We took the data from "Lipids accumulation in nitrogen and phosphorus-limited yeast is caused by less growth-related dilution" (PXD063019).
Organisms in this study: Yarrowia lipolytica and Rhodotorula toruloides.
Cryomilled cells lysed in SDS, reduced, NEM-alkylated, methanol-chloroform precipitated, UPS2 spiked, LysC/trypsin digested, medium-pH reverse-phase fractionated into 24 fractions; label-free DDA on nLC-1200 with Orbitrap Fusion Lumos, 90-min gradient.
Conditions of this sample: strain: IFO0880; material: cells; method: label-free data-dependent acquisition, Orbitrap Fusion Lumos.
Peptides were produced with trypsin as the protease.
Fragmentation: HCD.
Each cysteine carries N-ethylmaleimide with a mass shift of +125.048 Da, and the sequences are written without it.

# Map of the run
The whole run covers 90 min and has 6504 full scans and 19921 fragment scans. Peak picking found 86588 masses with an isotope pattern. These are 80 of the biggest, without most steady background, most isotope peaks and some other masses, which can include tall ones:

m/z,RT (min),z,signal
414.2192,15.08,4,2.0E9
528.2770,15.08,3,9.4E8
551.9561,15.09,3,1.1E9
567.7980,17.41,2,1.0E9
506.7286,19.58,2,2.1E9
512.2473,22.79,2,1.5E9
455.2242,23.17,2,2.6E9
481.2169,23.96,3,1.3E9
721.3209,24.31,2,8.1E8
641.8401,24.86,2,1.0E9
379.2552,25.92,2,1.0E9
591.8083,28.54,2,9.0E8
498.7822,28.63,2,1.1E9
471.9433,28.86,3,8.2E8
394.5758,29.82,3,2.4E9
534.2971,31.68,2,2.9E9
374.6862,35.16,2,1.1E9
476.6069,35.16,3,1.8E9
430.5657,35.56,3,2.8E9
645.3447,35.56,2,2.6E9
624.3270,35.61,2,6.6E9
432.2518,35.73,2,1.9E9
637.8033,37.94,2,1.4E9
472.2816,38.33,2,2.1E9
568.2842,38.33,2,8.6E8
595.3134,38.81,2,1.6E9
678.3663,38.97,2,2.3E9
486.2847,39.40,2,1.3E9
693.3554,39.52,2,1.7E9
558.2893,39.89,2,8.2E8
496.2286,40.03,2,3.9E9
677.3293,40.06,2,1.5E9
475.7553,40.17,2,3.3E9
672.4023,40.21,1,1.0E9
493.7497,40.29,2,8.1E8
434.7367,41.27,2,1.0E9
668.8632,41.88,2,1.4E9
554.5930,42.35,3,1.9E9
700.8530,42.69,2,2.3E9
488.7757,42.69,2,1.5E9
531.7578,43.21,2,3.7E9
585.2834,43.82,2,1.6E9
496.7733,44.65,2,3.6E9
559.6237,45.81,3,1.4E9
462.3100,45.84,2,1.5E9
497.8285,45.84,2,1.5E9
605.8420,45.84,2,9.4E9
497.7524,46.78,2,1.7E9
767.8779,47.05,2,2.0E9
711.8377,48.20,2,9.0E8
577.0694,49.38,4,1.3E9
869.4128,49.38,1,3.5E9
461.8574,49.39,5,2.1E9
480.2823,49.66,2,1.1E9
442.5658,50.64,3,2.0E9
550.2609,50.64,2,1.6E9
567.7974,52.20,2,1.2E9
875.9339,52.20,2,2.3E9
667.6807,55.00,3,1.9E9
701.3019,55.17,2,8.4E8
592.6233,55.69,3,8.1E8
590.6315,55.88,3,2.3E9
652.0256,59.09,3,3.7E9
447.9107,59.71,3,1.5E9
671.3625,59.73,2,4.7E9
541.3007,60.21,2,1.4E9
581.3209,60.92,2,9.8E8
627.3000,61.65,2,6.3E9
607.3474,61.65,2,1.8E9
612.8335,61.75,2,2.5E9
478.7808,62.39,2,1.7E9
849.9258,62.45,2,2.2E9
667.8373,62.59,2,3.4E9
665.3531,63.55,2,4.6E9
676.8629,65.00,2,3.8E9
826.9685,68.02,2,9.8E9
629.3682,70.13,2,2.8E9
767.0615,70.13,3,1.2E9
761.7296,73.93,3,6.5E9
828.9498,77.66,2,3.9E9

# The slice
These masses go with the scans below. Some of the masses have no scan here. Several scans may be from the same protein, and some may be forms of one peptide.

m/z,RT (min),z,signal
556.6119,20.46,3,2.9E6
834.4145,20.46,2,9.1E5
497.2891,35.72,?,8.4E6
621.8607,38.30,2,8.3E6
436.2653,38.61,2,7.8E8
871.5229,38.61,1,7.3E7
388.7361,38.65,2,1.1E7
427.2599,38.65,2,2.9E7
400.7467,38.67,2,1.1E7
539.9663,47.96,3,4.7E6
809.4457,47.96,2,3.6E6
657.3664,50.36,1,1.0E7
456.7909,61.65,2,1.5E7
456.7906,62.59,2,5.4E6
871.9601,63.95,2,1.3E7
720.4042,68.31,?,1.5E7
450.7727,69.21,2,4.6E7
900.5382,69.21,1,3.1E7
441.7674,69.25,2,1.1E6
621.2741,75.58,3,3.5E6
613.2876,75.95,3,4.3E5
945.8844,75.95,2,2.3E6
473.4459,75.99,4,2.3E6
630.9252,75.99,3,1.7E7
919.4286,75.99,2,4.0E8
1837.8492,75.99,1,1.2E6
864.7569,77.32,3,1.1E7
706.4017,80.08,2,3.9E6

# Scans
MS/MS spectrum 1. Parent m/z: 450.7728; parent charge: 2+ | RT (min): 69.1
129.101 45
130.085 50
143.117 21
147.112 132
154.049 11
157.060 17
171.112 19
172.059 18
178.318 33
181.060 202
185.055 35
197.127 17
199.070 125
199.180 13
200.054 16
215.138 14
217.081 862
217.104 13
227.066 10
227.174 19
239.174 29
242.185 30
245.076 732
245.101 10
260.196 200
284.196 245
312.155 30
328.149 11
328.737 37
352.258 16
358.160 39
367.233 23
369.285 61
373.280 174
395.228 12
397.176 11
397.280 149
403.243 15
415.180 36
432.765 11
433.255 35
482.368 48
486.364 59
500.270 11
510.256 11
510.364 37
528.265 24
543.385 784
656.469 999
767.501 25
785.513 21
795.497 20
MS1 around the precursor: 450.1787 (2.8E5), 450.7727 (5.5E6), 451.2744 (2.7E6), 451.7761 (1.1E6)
Assigned peaks:
- 129.101: y(1)-H2O
- 130.085: y(1)-NH3
- 143.117: LG-CO internal
- 147.112: y(1)
- 171.112: LG internal
- 199.180: IL-CO internal
- 217.081: a(2)
- 227.066: b(2)-H2O
- 227.174: IL internal
- 242.185: y(2)-H2O
- 245.076: b(2)
- 260.196: y(2)
- 284.196: LGI internal
- 328.737: y(6) 2+
- 358.160: b(3)
- 373.280: y(3)
- 397.176: b(4)-H2O
- 397.280: LGIL internal
- 415.180: b(4)
- 486.364: y(4)
- 500.270: a(5)
- 510.256: b(5)-H2O
- 528.265: b(5)
- 543.385: y(5)
- 656.469: y(6)
- 767.501: y(7)-H2O
- 785.513: y(7)
Top candidate: DELGILLK
Chance of being right: 99%
Lower-ranked matches: n/a
Protein: Cytochrome c oxidase subunit 6, mitochondrial (RHTO0S_19e02300g, A0A061BFE8)

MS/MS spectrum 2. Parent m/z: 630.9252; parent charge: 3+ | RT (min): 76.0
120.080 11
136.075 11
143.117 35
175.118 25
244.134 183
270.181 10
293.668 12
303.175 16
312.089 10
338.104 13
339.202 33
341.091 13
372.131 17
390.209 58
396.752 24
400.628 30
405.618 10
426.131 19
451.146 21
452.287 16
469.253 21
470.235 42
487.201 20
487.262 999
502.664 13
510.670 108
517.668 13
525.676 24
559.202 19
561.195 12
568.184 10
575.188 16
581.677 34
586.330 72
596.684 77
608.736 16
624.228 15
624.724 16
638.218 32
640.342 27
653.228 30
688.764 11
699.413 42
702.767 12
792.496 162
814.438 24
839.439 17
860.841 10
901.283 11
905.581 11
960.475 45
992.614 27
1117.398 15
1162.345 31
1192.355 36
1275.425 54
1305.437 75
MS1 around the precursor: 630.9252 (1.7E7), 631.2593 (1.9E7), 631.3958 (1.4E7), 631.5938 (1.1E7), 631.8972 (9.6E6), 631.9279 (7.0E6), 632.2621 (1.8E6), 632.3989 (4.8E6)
Assigned peaks:
- 120.080: immonium F
- 136.075: immonium Y
- 143.117: a(2)
- 175.118: y(1)
- 244.134: y(4) 2+
- 293.668: y(5) 2+
- 303.175: y(2)
- 390.209: y(3)
- 469.253: y(4)-H2O
- 470.235: y(4)-NH3
- 487.262: y(4)
- 586.330: y(5)
- 699.413: y(6)
- 1192.355: b(9)
- 1305.437: b(10)
Top candidate: GLNNCFSYDLVPSQR plus an iron(III) ion in place of three protons (+52.911 Da), site not determined
Chance of being right: 90%
Lower-ranked matches: n/a
Protein: Cytochrome c oxidase subunit 6, mitochondrial (RHTO0S_19e02300g, A0A061BFE8)

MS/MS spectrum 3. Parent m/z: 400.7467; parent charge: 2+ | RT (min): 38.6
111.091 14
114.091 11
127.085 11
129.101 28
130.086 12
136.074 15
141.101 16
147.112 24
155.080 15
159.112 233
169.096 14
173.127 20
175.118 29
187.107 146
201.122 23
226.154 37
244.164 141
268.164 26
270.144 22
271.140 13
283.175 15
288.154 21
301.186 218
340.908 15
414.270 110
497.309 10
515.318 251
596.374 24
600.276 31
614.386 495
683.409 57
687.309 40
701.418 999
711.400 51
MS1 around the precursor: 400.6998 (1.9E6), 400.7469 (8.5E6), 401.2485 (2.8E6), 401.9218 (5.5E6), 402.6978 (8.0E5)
Assigned peaks:
- 127.085: GP-CO internal
- 129.101: y(1)-H2O
- 130.086: y(1)-NH3
- 147.112: y(1)
- 155.080: GP internal
- 159.112: a(2)
- 169.096: b(2)-H2O
- 173.127: VT-CO internal
- 187.107: b(2)
- 201.122: VT internal
- 226.154: y(2)-H2O
- 244.164: y(2)
- 268.164: b(3)-H2O
- 270.144: SVT-H2O internal
- 283.175: y(3)-H2O
- 288.154: SVT internal
- 301.186: y(3)
- 414.270: y(4)
- 497.309: y(5)-H2O
- 515.318: y(5)
- 596.374: y(6)-H2O
- 614.386: y(6)
- 683.409: y(7)-H2O
- 701.418: y(7)
Top candidate: VSVTLGPK
Chance of being right: 99%
Lower-ranked matches: n/a
Protein: Chaperonin Cpn60/TCP-1 family (Rt10032_c09g3868, A0A511KHJ6)

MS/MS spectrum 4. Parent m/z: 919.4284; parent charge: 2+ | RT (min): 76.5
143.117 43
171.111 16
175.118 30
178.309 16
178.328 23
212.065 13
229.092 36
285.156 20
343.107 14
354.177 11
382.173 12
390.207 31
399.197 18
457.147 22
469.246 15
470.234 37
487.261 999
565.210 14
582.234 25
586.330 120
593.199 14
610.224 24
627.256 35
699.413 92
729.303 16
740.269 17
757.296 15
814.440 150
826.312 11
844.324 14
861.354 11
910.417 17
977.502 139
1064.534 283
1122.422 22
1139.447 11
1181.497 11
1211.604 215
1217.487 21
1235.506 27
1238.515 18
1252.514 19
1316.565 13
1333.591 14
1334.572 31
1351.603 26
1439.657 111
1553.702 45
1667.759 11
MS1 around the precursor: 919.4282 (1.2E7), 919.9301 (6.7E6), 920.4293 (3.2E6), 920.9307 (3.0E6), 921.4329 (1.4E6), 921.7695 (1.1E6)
Relative to scan 2, this peptide measures about 52.91 Da lighter. The peaks in common include scan 2's y(1), y(3), y(4), y(5) and y(6). Shifted by that mass: scan 2's b(9) to 1139.447.
Assigned peaks:
- 143.117: a(2)
- 171.111: b(2)
- 175.118: y(1)
- 229.092: NN internal
- 285.156: b(3)
- 343.107: NC internal
- 382.173: b(4)-NH3
- 390.207: y(3)
- 399.197: b(4)
- 457.147: NNC internal
- 469.246: y(4)-H2O
- 470.234: y(4)-NH3
- 487.261: y(4)
- 586.330: y(5)
- 610.224: b(5)-NH3
- 627.256: b(5)
- 699.413: y(6)
- 757.296: b(6)-NH3
- 814.440: y(7)
- 844.324: b(7)-NH3
- 861.354: b(7)
- 910.417: precursor-H2O 2+
- 977.502: y(8)
- 1064.534: y(9)
- 1122.422: b(9)-NH3
- 1139.447: b(9)
- 1211.604: y(10)
- 1235.506: b(10)-NH3
- 1333.591: b(11)-H2O
- 1334.572: b(11)-NH3
- 1351.603: b(11)
- 1439.657: y(11)
- 1553.702: y(12)
Top candidate: GLNNCFSYDLVPSQR
Chance of being right: 99%
Lower-ranked matches: n/a
Protein: Cytochrome c oxidase subunit 6, mitochondrial (RHTO0S_19e02300g, A0A061BFE8)

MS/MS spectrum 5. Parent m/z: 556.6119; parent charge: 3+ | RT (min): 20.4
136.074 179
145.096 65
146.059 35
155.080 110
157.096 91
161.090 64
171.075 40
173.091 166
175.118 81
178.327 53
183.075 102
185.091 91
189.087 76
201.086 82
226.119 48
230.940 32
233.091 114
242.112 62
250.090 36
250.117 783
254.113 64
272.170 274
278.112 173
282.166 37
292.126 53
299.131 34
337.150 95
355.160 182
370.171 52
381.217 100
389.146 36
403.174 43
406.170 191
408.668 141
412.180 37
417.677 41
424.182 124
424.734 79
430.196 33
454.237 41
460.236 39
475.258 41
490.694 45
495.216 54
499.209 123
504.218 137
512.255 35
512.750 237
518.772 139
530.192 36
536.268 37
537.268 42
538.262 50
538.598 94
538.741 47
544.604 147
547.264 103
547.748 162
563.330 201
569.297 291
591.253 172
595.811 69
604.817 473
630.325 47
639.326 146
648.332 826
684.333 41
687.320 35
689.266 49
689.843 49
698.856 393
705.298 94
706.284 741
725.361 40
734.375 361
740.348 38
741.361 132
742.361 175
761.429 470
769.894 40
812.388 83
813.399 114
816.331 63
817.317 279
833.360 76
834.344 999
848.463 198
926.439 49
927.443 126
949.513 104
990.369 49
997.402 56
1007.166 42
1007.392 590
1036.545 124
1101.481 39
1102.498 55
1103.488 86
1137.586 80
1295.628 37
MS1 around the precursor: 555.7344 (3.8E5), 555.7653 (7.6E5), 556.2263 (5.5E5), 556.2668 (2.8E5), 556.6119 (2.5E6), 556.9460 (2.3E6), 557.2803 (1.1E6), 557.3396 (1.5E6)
Assigned peaks:
- 136.074: immonium Y
- 173.091: a(2)
- 183.075: b(2)-H2O
- 201.086: b(2)
- 254.113: b(3)-H2O
- 282.166: y(4) 2+
- 355.160: b(4)-H2O
- 381.217: y(6) 2+
- 424.734: y(7) 2+
- 475.258: y(8) 2+
- 518.772: y(9) 2+
- 563.330: y(4)
- 569.297: y(10) 2+
- 595.811: y(11)-H2O 2+
- 604.817: y(11) 2+
- 639.326: y(12)-H2O 2+
- 648.332: y(12) 2+
- 689.843: y(13)-H2O 2+
- 698.856: y(13) 2+
- 725.361: y(14)-H2O 2+
- 734.375: y(14) 2+
- 761.429: y(6)
- 769.894: y(15) 2+
- 848.463: y(7)
- 949.513: y(8)
- 1036.545: y(9)
- 1137.586: y(10)
Top candidate: EAATSATSTSPTPYRK
Chance of being right: 99%
Lower-ranked matches: n/a
Protein: Uncharacterized protein (AAT19DRAFT_10453, A0A2S9ZYV9)

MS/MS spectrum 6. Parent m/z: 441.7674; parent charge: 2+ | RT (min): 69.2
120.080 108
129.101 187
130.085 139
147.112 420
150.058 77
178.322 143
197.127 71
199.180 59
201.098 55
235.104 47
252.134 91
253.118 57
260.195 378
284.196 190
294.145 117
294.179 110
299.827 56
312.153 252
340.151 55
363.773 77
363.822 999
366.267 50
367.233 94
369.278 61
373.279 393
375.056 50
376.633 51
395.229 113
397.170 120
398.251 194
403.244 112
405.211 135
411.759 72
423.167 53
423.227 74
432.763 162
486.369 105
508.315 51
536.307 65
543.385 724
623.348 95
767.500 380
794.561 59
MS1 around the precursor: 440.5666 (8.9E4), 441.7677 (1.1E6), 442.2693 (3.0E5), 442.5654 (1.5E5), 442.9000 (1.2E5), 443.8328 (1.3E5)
Compared with scan 1, the neutral mass is about 18.01 Da lighter. Recurring here: scan 1's y(1), y(2), y(3), y(4) and y(5). Moved by the same mass: scan 1's b(3) to 340.151, b(4) to 397.170.
Assigned peaks:
- 129.101: y(1)-H2O
- 130.085: y(1)-NH3
- 147.112: y(1)
- 260.195: y(2)
- 284.196: LGI internal
- 312.153: a(3)
- 340.151: b(3)
- 373.279: y(3)
- 397.170: b(4)
- 432.763: precursor-H2O 2+
- 486.369: y(4)
- 543.385: y(5)
- 623.348: b(6)
- 767.500: y(7)-H2O
Top candidate: D[Dehydrated]ELGILLK
Chance of being right: 60%
Lower-ranked matches: DE[Dehydrated]LGILLK (30%)
Localization is not certain.
Protein: Cytochrome c oxidase subunit 6, mitochondrial (RHTO0S_19e02300g, A0A061BFE8)

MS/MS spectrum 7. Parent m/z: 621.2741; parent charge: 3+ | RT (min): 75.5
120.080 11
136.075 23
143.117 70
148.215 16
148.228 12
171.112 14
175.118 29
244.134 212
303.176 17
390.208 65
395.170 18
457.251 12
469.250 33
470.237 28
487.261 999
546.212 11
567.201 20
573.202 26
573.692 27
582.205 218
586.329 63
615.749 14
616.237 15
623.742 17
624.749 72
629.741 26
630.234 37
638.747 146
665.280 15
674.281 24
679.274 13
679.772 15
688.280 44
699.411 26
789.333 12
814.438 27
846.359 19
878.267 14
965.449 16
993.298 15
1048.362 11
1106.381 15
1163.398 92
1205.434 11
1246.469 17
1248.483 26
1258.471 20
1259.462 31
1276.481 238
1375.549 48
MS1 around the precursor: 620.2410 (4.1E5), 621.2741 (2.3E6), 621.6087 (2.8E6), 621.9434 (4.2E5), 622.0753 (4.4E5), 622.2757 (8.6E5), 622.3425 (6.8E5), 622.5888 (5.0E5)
Assigned peaks: -
Top candidate: unknown

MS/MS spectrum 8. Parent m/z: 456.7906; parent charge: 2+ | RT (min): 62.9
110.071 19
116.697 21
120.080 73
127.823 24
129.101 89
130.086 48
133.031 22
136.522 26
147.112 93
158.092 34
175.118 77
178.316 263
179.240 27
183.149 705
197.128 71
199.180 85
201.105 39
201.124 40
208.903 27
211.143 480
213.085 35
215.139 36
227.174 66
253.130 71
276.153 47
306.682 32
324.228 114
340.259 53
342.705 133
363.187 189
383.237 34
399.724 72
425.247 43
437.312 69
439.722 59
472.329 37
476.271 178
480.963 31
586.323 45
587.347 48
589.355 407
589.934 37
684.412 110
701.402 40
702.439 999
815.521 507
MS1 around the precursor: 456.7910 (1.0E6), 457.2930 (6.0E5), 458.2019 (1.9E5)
Assigned peaks:
- 129.101: y(1)-H2O
- 130.086: y(1)-NH3
- 147.112: y(1)
- 183.149: a(2)
- 199.180: LI-CO internal
- 201.124: LS internal
- 211.143: b(2)
- 227.174: LI internal
- 276.153: y(2)
- 324.228: b(3)
- 340.259: LIL internal
- 363.187: y(3)
- 437.312: b(4)
- 476.271: y(4)
- 589.355: y(5)
- 702.439: y(6)
- 815.521: y(7)
Top candidate: PLILLSEK
Chance of being right: 85%
Lower-ranked matches: PLILISEK (10%)
Mass alone cannot separate the I and L versions.
Protein: Chaperonin Cpn60/TCP-1 family (Rt10032_c09g3868, A0A511KHJ6)

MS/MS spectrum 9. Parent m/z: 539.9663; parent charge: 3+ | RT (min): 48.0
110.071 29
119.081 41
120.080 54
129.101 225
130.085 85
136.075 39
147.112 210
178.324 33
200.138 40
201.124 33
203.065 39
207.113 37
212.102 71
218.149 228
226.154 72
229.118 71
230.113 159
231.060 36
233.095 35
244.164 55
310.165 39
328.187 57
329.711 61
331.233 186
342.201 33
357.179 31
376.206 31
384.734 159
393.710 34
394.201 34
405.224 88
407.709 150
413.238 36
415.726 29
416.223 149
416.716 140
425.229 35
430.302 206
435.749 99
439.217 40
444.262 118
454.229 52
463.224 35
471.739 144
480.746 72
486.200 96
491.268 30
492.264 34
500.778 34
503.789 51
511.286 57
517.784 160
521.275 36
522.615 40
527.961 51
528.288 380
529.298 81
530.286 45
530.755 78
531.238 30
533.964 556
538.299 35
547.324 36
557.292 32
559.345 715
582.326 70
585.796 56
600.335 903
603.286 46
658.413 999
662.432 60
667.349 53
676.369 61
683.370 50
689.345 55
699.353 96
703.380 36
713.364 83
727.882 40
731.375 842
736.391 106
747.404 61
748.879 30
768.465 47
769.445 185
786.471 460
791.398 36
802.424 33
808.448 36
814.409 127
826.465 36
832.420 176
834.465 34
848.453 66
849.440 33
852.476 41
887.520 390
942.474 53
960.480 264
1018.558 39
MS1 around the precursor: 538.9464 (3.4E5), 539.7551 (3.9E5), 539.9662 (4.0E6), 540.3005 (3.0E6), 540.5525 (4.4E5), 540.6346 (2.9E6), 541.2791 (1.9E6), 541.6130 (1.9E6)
Assigned peaks:
- 129.101: y(1)-H2O
- 130.085: y(1)-NH3
- 147.112: y(1)
- 200.138: y(2)-H2O
- 201.124: y(2)-NH3
- 212.102: TQ-H2O internal
- 218.149: y(2)
- 226.154: b(2)
- 229.118: VE internal
- 230.113: TQ internal
- 233.095: MT internal
- 328.187: VEV internal
- 329.711: y(6) 2+
- 331.233: y(3)
- 342.201: EVL internal
- 357.179: QVE internal
- 384.734: y(7)-H2O 2+
- 407.709: b(8)-H2O 2+
- 413.238: EVLA internal
- 416.716: b(8) 2+
- 430.302: y(4)
- 435.749: y(8)-NH3 2+
- 444.262: y(8) 2+
- 471.739: b(9)-H2O 2+
- 480.746: b(9) 2+
- 500.778: y(9)-H2O 2+
- 511.286: b(5)-H2O
- 521.275: b(10)-H2O 2+
- 529.298: b(5)
- 533.964: precursor-H2O 3+
- 559.345: y(5)
- 582.326: b(6)-H2O
- 585.796: b(11)-H2O 2+
- 600.335: b(6)
- 658.413: y(6)
- 703.380: a(7)
- 713.364: b(7)-H2O
- 727.882: b(14)-NH3 2+
- 731.375: b(7)
- 736.391: b(14) 2+
- 768.465: y(7)-H2O
- 769.445: y(7)-NH3
- 786.471: y(7)
- 814.409: b(8)-H2O
- 832.420: b(8)
- 887.520: y(8)
- 942.474: b(9)-H2O
- 960.480: b(9)
- 1018.558: y(9)
Top candidate: KPTTTAMTQVEVLAK
Chance of being right: 99%
Lower-ranked matches: n/a
Protein: ABC transporter (FGENESH: predicted gene_10.311, A0A0K3CKX5)

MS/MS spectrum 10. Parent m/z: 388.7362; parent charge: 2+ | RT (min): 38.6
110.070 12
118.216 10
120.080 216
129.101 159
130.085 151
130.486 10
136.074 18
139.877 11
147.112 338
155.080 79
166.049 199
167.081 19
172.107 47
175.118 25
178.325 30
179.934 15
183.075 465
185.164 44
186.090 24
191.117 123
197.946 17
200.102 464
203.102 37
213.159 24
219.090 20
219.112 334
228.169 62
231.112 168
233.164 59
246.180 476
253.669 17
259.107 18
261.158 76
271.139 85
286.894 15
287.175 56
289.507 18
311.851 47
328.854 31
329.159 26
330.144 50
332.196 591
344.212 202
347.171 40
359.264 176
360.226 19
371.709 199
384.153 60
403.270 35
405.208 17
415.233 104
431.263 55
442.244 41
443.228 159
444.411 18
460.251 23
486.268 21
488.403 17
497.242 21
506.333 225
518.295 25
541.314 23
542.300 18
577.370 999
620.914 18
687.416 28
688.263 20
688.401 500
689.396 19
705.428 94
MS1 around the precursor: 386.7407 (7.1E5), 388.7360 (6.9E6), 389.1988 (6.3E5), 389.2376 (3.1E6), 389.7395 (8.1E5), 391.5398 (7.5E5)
Assigned peaks:
- 120.080: immonium F
- 129.101: y(1)-H2O
- 130.085: y(1)-NH3
- 147.112: y(1)
- 172.107: a(2)
- 183.075: b(2)-NH3
- 185.164: LV-CO internal
- 191.117: AF-CO internal
- 200.102: b(2)
- 213.159: LV internal
- 219.112: AF internal
- 228.169: y(2)-H2O
- 233.164: FL-CO internal
- 246.180: y(2)
- 253.669: y(4) 2+
- 261.158: FL internal
- 271.139: b(3)
- 332.196: AFL internal
- 347.171: QAF internal
- 359.264: y(3)
- 360.226: FLV internal
- 431.263: AFLV internal
- 460.251: QAFL internal
- 506.333: y(4)
- 577.370: y(5)
- 688.401: y(6)-NH3
- 705.428: y(6)
Top candidate: AQAFLVK
Chance of being right: 95%
Lower-ranked matches: n/a
Protein: BY PROTMAP: gi|472581700|gb|EMS19423.1| zinc-binding alcohol dehydrogenase [Rhodosporidium toruloides NP11] gi|647398336|emb|CDR42151.1| RHTO0S06e10374g1_1 [Rhodosporidium toruloides] (FGENESH: predicted gene_3.595, A0A0K3CBP3)

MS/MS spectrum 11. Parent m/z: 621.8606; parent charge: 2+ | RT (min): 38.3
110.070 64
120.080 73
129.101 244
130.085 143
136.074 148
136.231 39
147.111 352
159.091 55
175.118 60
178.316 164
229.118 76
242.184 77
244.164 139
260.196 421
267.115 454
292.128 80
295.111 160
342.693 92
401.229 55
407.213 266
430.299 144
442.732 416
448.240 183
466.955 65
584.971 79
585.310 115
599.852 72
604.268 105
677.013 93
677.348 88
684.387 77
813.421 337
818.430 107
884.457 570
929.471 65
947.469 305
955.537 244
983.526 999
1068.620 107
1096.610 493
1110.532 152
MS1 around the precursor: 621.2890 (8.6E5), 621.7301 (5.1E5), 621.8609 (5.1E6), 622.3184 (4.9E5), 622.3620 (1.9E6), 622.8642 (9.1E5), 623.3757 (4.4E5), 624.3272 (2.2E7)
Assigned peaks:
- 129.101: y(1)-H2O
- 130.085: y(1)-NH3
- 147.111: y(1)
- 229.118: VE internal
- 260.196: y(2)
- 342.693: b(7) 2+
- 407.213: b(8) 2+
- 430.299: y(4)
- 442.732: b(9) 2+
- 585.310: b(6)
- 813.421: b(8)
- 884.457: b(9)
- 955.537: a(10)
- 983.526: b(10)
- 1068.620: a(11)
- 1096.610: b(11)
Top candidate: RGTQAAVEAVLK
Chance of being right: 99%
Lower-ranked matches: n/a
Protein: Chaperonin Cpn60/TCP-1 family (Rt10032_c09g3868, A0A511KHJ6)
Further peaks fit a co-eluting peptide: MYEQEISVDK (2+, m/z 621.29): b(2) 295.111, y(4) 448.240, y(7) 818.430, y(8) 947.469, y(9) 1110.532

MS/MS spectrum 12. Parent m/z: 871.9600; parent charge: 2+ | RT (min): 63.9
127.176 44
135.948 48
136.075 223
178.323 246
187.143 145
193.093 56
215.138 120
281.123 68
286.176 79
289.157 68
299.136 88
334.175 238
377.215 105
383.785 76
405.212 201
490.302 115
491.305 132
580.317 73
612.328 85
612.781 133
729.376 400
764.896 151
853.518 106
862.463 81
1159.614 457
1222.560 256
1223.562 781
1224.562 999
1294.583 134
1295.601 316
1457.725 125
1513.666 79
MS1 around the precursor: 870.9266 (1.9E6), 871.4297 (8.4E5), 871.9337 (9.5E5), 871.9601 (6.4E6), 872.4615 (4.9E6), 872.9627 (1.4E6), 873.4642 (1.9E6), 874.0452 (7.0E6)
Assigned peaks:
- 187.143: a(2)
- 215.138: b(2)
- 281.123: PSN-H2O internal
- 286.176: b(3)
- 299.136: PSN internal
- 580.317: y(11) 2+
- 729.376: y(14) 2+
- 764.896: y(15) 2+
- 1159.614: y(11)
- 1457.725: y(14)
Top candidate: TLAPSNPDIDSVVLSSK
Chance of being right: 60%
Lower-ranked matches: something else (40%)
Protein: DnaJ domain-domain containing protein (FGENESH: predicted gene_9.89, A0A0K3CJQ0), if the peptide is right

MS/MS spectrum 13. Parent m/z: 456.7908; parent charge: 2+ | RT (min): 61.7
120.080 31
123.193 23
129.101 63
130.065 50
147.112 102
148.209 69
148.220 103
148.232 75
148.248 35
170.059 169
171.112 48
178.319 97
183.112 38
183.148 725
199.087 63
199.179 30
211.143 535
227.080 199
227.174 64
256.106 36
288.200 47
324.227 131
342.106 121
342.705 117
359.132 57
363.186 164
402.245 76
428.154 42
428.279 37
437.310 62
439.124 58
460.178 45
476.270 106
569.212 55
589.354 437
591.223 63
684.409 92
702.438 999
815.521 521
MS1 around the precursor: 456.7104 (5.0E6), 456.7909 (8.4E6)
Same precursor as scan 8. Shared peaks include scan 8's b(3), b(4), y(1), y(3), y(4), y(5), y(6) and y(7).
Assigned peaks:
- 129.101: y(1)-H2O
- 147.112: y(1)
- 183.148: a(2)
- 199.179: LI-CO internal
- 211.143: b(2)
- 227.174: LI internal
- 324.227: b(3)
- 363.186: y(3)
- 437.310: b(4)
- 476.270: y(4)
- 589.354: y(5)
- 702.438: y(6)
- 815.521: y(7)
Top candidate: PLILLSEK
Chance of being right: 85%
Lower-ranked matches: PLILISEK (10%)
Mass alone cannot separate the I and L versions.
Protein: Chaperonin Cpn60/TCP-1 family (Rt10032_c09g3868, A0A511KHJ6)

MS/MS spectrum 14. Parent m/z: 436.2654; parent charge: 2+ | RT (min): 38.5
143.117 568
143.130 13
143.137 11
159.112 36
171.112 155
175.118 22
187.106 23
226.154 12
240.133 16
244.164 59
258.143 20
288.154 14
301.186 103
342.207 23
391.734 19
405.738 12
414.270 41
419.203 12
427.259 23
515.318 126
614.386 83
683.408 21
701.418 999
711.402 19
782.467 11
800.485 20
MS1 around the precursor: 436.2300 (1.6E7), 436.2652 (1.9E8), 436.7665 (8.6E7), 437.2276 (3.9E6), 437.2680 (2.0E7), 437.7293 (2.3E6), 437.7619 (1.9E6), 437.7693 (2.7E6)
Against scan 3, the neutral mass is about 71.04 Da heavier. Shared peaks include that scan's y(2), y(3), y(4), y(5), y(6) and y(7). Moved by the same mass: scan 3's b(2) to 258.143 (b(3) here).
Assigned peaks:
- 143.117: a(2)
- 159.112: VS-CO internal
- 171.112: b(2)
- 187.106: VS internal
- 226.154: y(2)-H2O
- 240.133: b(3)-H2O
- 244.164: y(2)
- 258.143: b(3)
- 288.154: SVT internal
- 301.186: y(3)
- 342.207: y(7)-H2O 2+
- 414.270: y(4)
- 427.259: precursor-H2O 2+
- 515.318: y(5)
- 614.386: y(6)
- 683.408: y(7)-H2O
- 701.418: y(7)
- 782.467: y(8)-H2O
- 800.485: y(8)
Top candidate: AVSVTLGPK
Chance of being right: 99%
Lower-ranked matches: n/a
Protein: Chaperonin Cpn60/TCP-1 family (Rt10032_c09g3868, A0A511KHJ6)

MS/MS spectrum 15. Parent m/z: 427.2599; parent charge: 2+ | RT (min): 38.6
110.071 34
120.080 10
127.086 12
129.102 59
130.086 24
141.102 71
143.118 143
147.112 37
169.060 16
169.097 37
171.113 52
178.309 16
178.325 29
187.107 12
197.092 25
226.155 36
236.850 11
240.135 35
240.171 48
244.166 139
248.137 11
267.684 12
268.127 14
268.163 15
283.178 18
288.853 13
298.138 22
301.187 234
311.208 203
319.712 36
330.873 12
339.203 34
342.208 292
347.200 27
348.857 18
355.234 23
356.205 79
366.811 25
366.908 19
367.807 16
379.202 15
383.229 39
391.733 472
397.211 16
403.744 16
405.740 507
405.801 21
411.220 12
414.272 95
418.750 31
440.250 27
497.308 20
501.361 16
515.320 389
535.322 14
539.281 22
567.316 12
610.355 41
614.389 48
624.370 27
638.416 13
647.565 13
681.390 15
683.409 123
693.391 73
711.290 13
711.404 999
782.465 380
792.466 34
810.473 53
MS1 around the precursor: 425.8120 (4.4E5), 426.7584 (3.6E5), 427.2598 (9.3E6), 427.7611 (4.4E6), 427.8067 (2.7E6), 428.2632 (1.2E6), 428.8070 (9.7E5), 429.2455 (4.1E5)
Relative to scan 14, the neutral mass is about 18.01 Da lighter. Recurring here: scan 14's b(2), y(2), y(3), y(4), y(5) and y(6). Moved by the same mass: scan 14's b(3) to 240.135, y(7) to 683.409.
Assigned peaks:
- 129.102: y(1)-H2O
- 130.086: y(1)-NH3
- 143.118: a(2)
- 147.112: y(1)
- 171.113: b(2)
- 226.155: y(2)-H2O
- 240.135: b(3)
- 244.166: y(2)
- 283.178: y(3)-H2O
- 301.187: y(3)
- 311.208: a(4)
- 339.203: b(4)
- 342.208: y(7) 2+
- 383.229: y(8)-NH3 2+
- 414.272: y(4)
- 418.750: precursor-NH3 2+
- 440.250: b(5)
- 497.308: y(5)-H2O
- 515.320: y(5)
- 535.322: b(6)-H2O
- 610.355: b(7)
- 614.389: y(6)
- 683.409: y(7)
Top candidate: AVS[Dehydrated]VTLGPK
Chance of being right: 90%
Lower-ranked matches: n/a
Protein: Chaperonin Cpn60/TCP-1 family (Rt10032_c09g3868, A0A511KHJ6)

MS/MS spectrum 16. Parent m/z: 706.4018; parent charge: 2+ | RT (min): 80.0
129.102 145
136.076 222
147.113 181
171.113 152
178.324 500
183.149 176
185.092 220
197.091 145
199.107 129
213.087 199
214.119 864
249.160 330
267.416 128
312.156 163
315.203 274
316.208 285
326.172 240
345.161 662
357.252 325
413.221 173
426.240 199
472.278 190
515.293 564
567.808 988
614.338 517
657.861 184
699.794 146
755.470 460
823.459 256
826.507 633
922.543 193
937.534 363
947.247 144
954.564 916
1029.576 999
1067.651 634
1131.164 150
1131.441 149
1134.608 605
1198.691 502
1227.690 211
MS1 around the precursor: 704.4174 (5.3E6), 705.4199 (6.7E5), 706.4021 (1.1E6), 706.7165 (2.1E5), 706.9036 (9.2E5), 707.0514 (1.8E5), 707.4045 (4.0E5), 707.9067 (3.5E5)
Assigned peaks:
- 129.102: y(1)-H2O
- 147.113: y(1)
- 171.113: GI internal
- 185.092: DP-CO internal
- 197.091: b(2)-NH3
- 213.087: DP internal
- 214.119: b(2)
- 326.172: LDP internal
- 345.161: b(3)
- 357.252: y(3)
- 472.278: y(4)
- 755.470: y(7)
- 826.507: y(8)
- 937.534: y(9)-NH3
- 954.564: y(9)
- 1067.651: y(10)
- 1134.608: b(11)-H2O
- 1198.691: y(11)
Top candidate: VNMIQAGILDPLK
Chance of being right: 99%
Lower-ranked matches: n/a
Protein: Chaperonin Cpn60/TCP-1 family (Rt10032_c09g3868, A0A511KHJ6)

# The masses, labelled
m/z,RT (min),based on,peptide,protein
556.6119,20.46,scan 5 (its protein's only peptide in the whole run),EAATSATSTSPTPYRK,Uncharacterized protein (A0A2S9ZYV9) (rests on one peptide)
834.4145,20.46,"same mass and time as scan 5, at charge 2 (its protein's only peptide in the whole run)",EAATSATSTSPTPYRK,Uncharacterized protein (A0A2S9ZYV9) (rests on one peptide)
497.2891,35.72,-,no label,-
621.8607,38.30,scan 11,RGTQAAVEAVLK,Chaperonin Cpn60/TCP-1 family (A0A511KHJ6)
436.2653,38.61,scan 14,AVSVTLGPK,Chaperonin Cpn60/TCP-1 family (A0A511KHJ6)
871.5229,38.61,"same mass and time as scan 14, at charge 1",AVSVTLGPK,Chaperonin Cpn60/TCP-1 family (A0A511KHJ6)
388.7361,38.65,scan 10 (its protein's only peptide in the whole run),AQAFLVK,BY PROTMAP: gi|472581700|gb|EMS19423.1| zinc-binding alcohol dehydrogenase [Rhodosporidium toruloides NP11] gi|647398336|emb|CDR42151.1| RHTO0S06e10374g1_1 [Rhodosporidium toruloides] (A0A0K3CBP3) (rests on one peptide)
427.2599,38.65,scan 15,AVS[Dehydrated]VTLGPK,Chaperonin Cpn60/TCP-1 family (A0A511KHJ6)
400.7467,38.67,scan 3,VSVTLGPK,Chaperonin Cpn60/TCP-1 family (A0A511KHJ6)
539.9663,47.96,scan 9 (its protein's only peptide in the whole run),KPTTTAMTQVEVLAK,ABC transporter (A0A0K3CKX5) (rests on one peptide)
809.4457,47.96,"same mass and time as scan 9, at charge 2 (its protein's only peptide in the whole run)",KPTTTAMTQVEVLAK,ABC transporter (A0A0K3CKX5) (rests on one peptide)
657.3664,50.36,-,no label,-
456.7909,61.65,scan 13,PLILLSEK,Chaperonin Cpn60/TCP-1 family (A0A511KHJ6)
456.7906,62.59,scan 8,PLILLSEK,Chaperonin Cpn60/TCP-1 family (A0A511KHJ6)
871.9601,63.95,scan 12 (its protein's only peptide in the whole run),TLAPSNPDIDSVVLSSK (uncertain),"DnaJ domain-domain containing protein (A0A0K3CJQ0), if the peptide is right (rests on one peptide)"
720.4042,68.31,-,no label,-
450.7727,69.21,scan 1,DELGILLK,"Cytochrome c oxidase subunit 6, mitochondrial (A0A061BFE8)"
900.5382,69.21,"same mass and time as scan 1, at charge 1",DELGILLK,"Cytochrome c oxidase subunit 6, mitochondrial (A0A061BFE8)"
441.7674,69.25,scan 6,D[Dehydrated]ELGILLK (site uncertain),"Cytochrome c oxidase subunit 6, mitochondrial (A0A061BFE8)"
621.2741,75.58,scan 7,no label,-
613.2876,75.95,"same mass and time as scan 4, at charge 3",GLNNCFSYDLVPSQR,"Cytochrome c oxidase subunit 6, mitochondrial (A0A061BFE8)"
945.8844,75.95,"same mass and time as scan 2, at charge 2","GLNNCFSYDLVPSQR, carrying an iron(III) ion in place of three protons (+52.911 Da) at an undetermined site","Cytochrome c oxidase subunit 6, mitochondrial (A0A061BFE8)"
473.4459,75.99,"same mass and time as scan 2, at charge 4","GLNNCFSYDLVPSQR and an iron(III) ion in place of three protons (+52.911 Da), position not fixed by the fragments","Cytochrome c oxidase subunit 6, mitochondrial (A0A061BFE8)"
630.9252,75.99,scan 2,GLNNCFSYDLVPSQR with an iron(III) ion in place of three protons (+52.911 Da); the site is not settled,"Cytochrome c oxidase subunit 6, mitochondrial (A0A061BFE8)"
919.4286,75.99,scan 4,GLNNCFSYDLVPSQR,"Cytochrome c oxidase subunit 6, mitochondrial (A0A061BFE8)"
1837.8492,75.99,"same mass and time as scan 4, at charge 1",GLNNCFSYDLVPSQR,"Cytochrome c oxidase subunit 6, mitochondrial (A0A061BFE8)"
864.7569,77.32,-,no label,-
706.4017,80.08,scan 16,VNMIQAGILDPLK,Chaperonin Cpn60/TCP-1 family (A0A511KHJ6)

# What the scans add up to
- Scans 1, 2, 4 and 6: 2 peptides of Cytochrome c oxidase subunit 6, mitochondrial (RHTO0S_19e02300g, A0A061BFE8). These scans cover residues 59-73 and 120-127 of its 134 residues.
- Scans 3, 8, 11, 13, 14, 15 and 16: 5 peptides of Chaperonin Cpn60/TCP-1 family (Rt10032_c09g3868, A0A511KHJ6). These scans cover residues 80-88, 172-183, 272-279 and 545-557 of its 607 residues.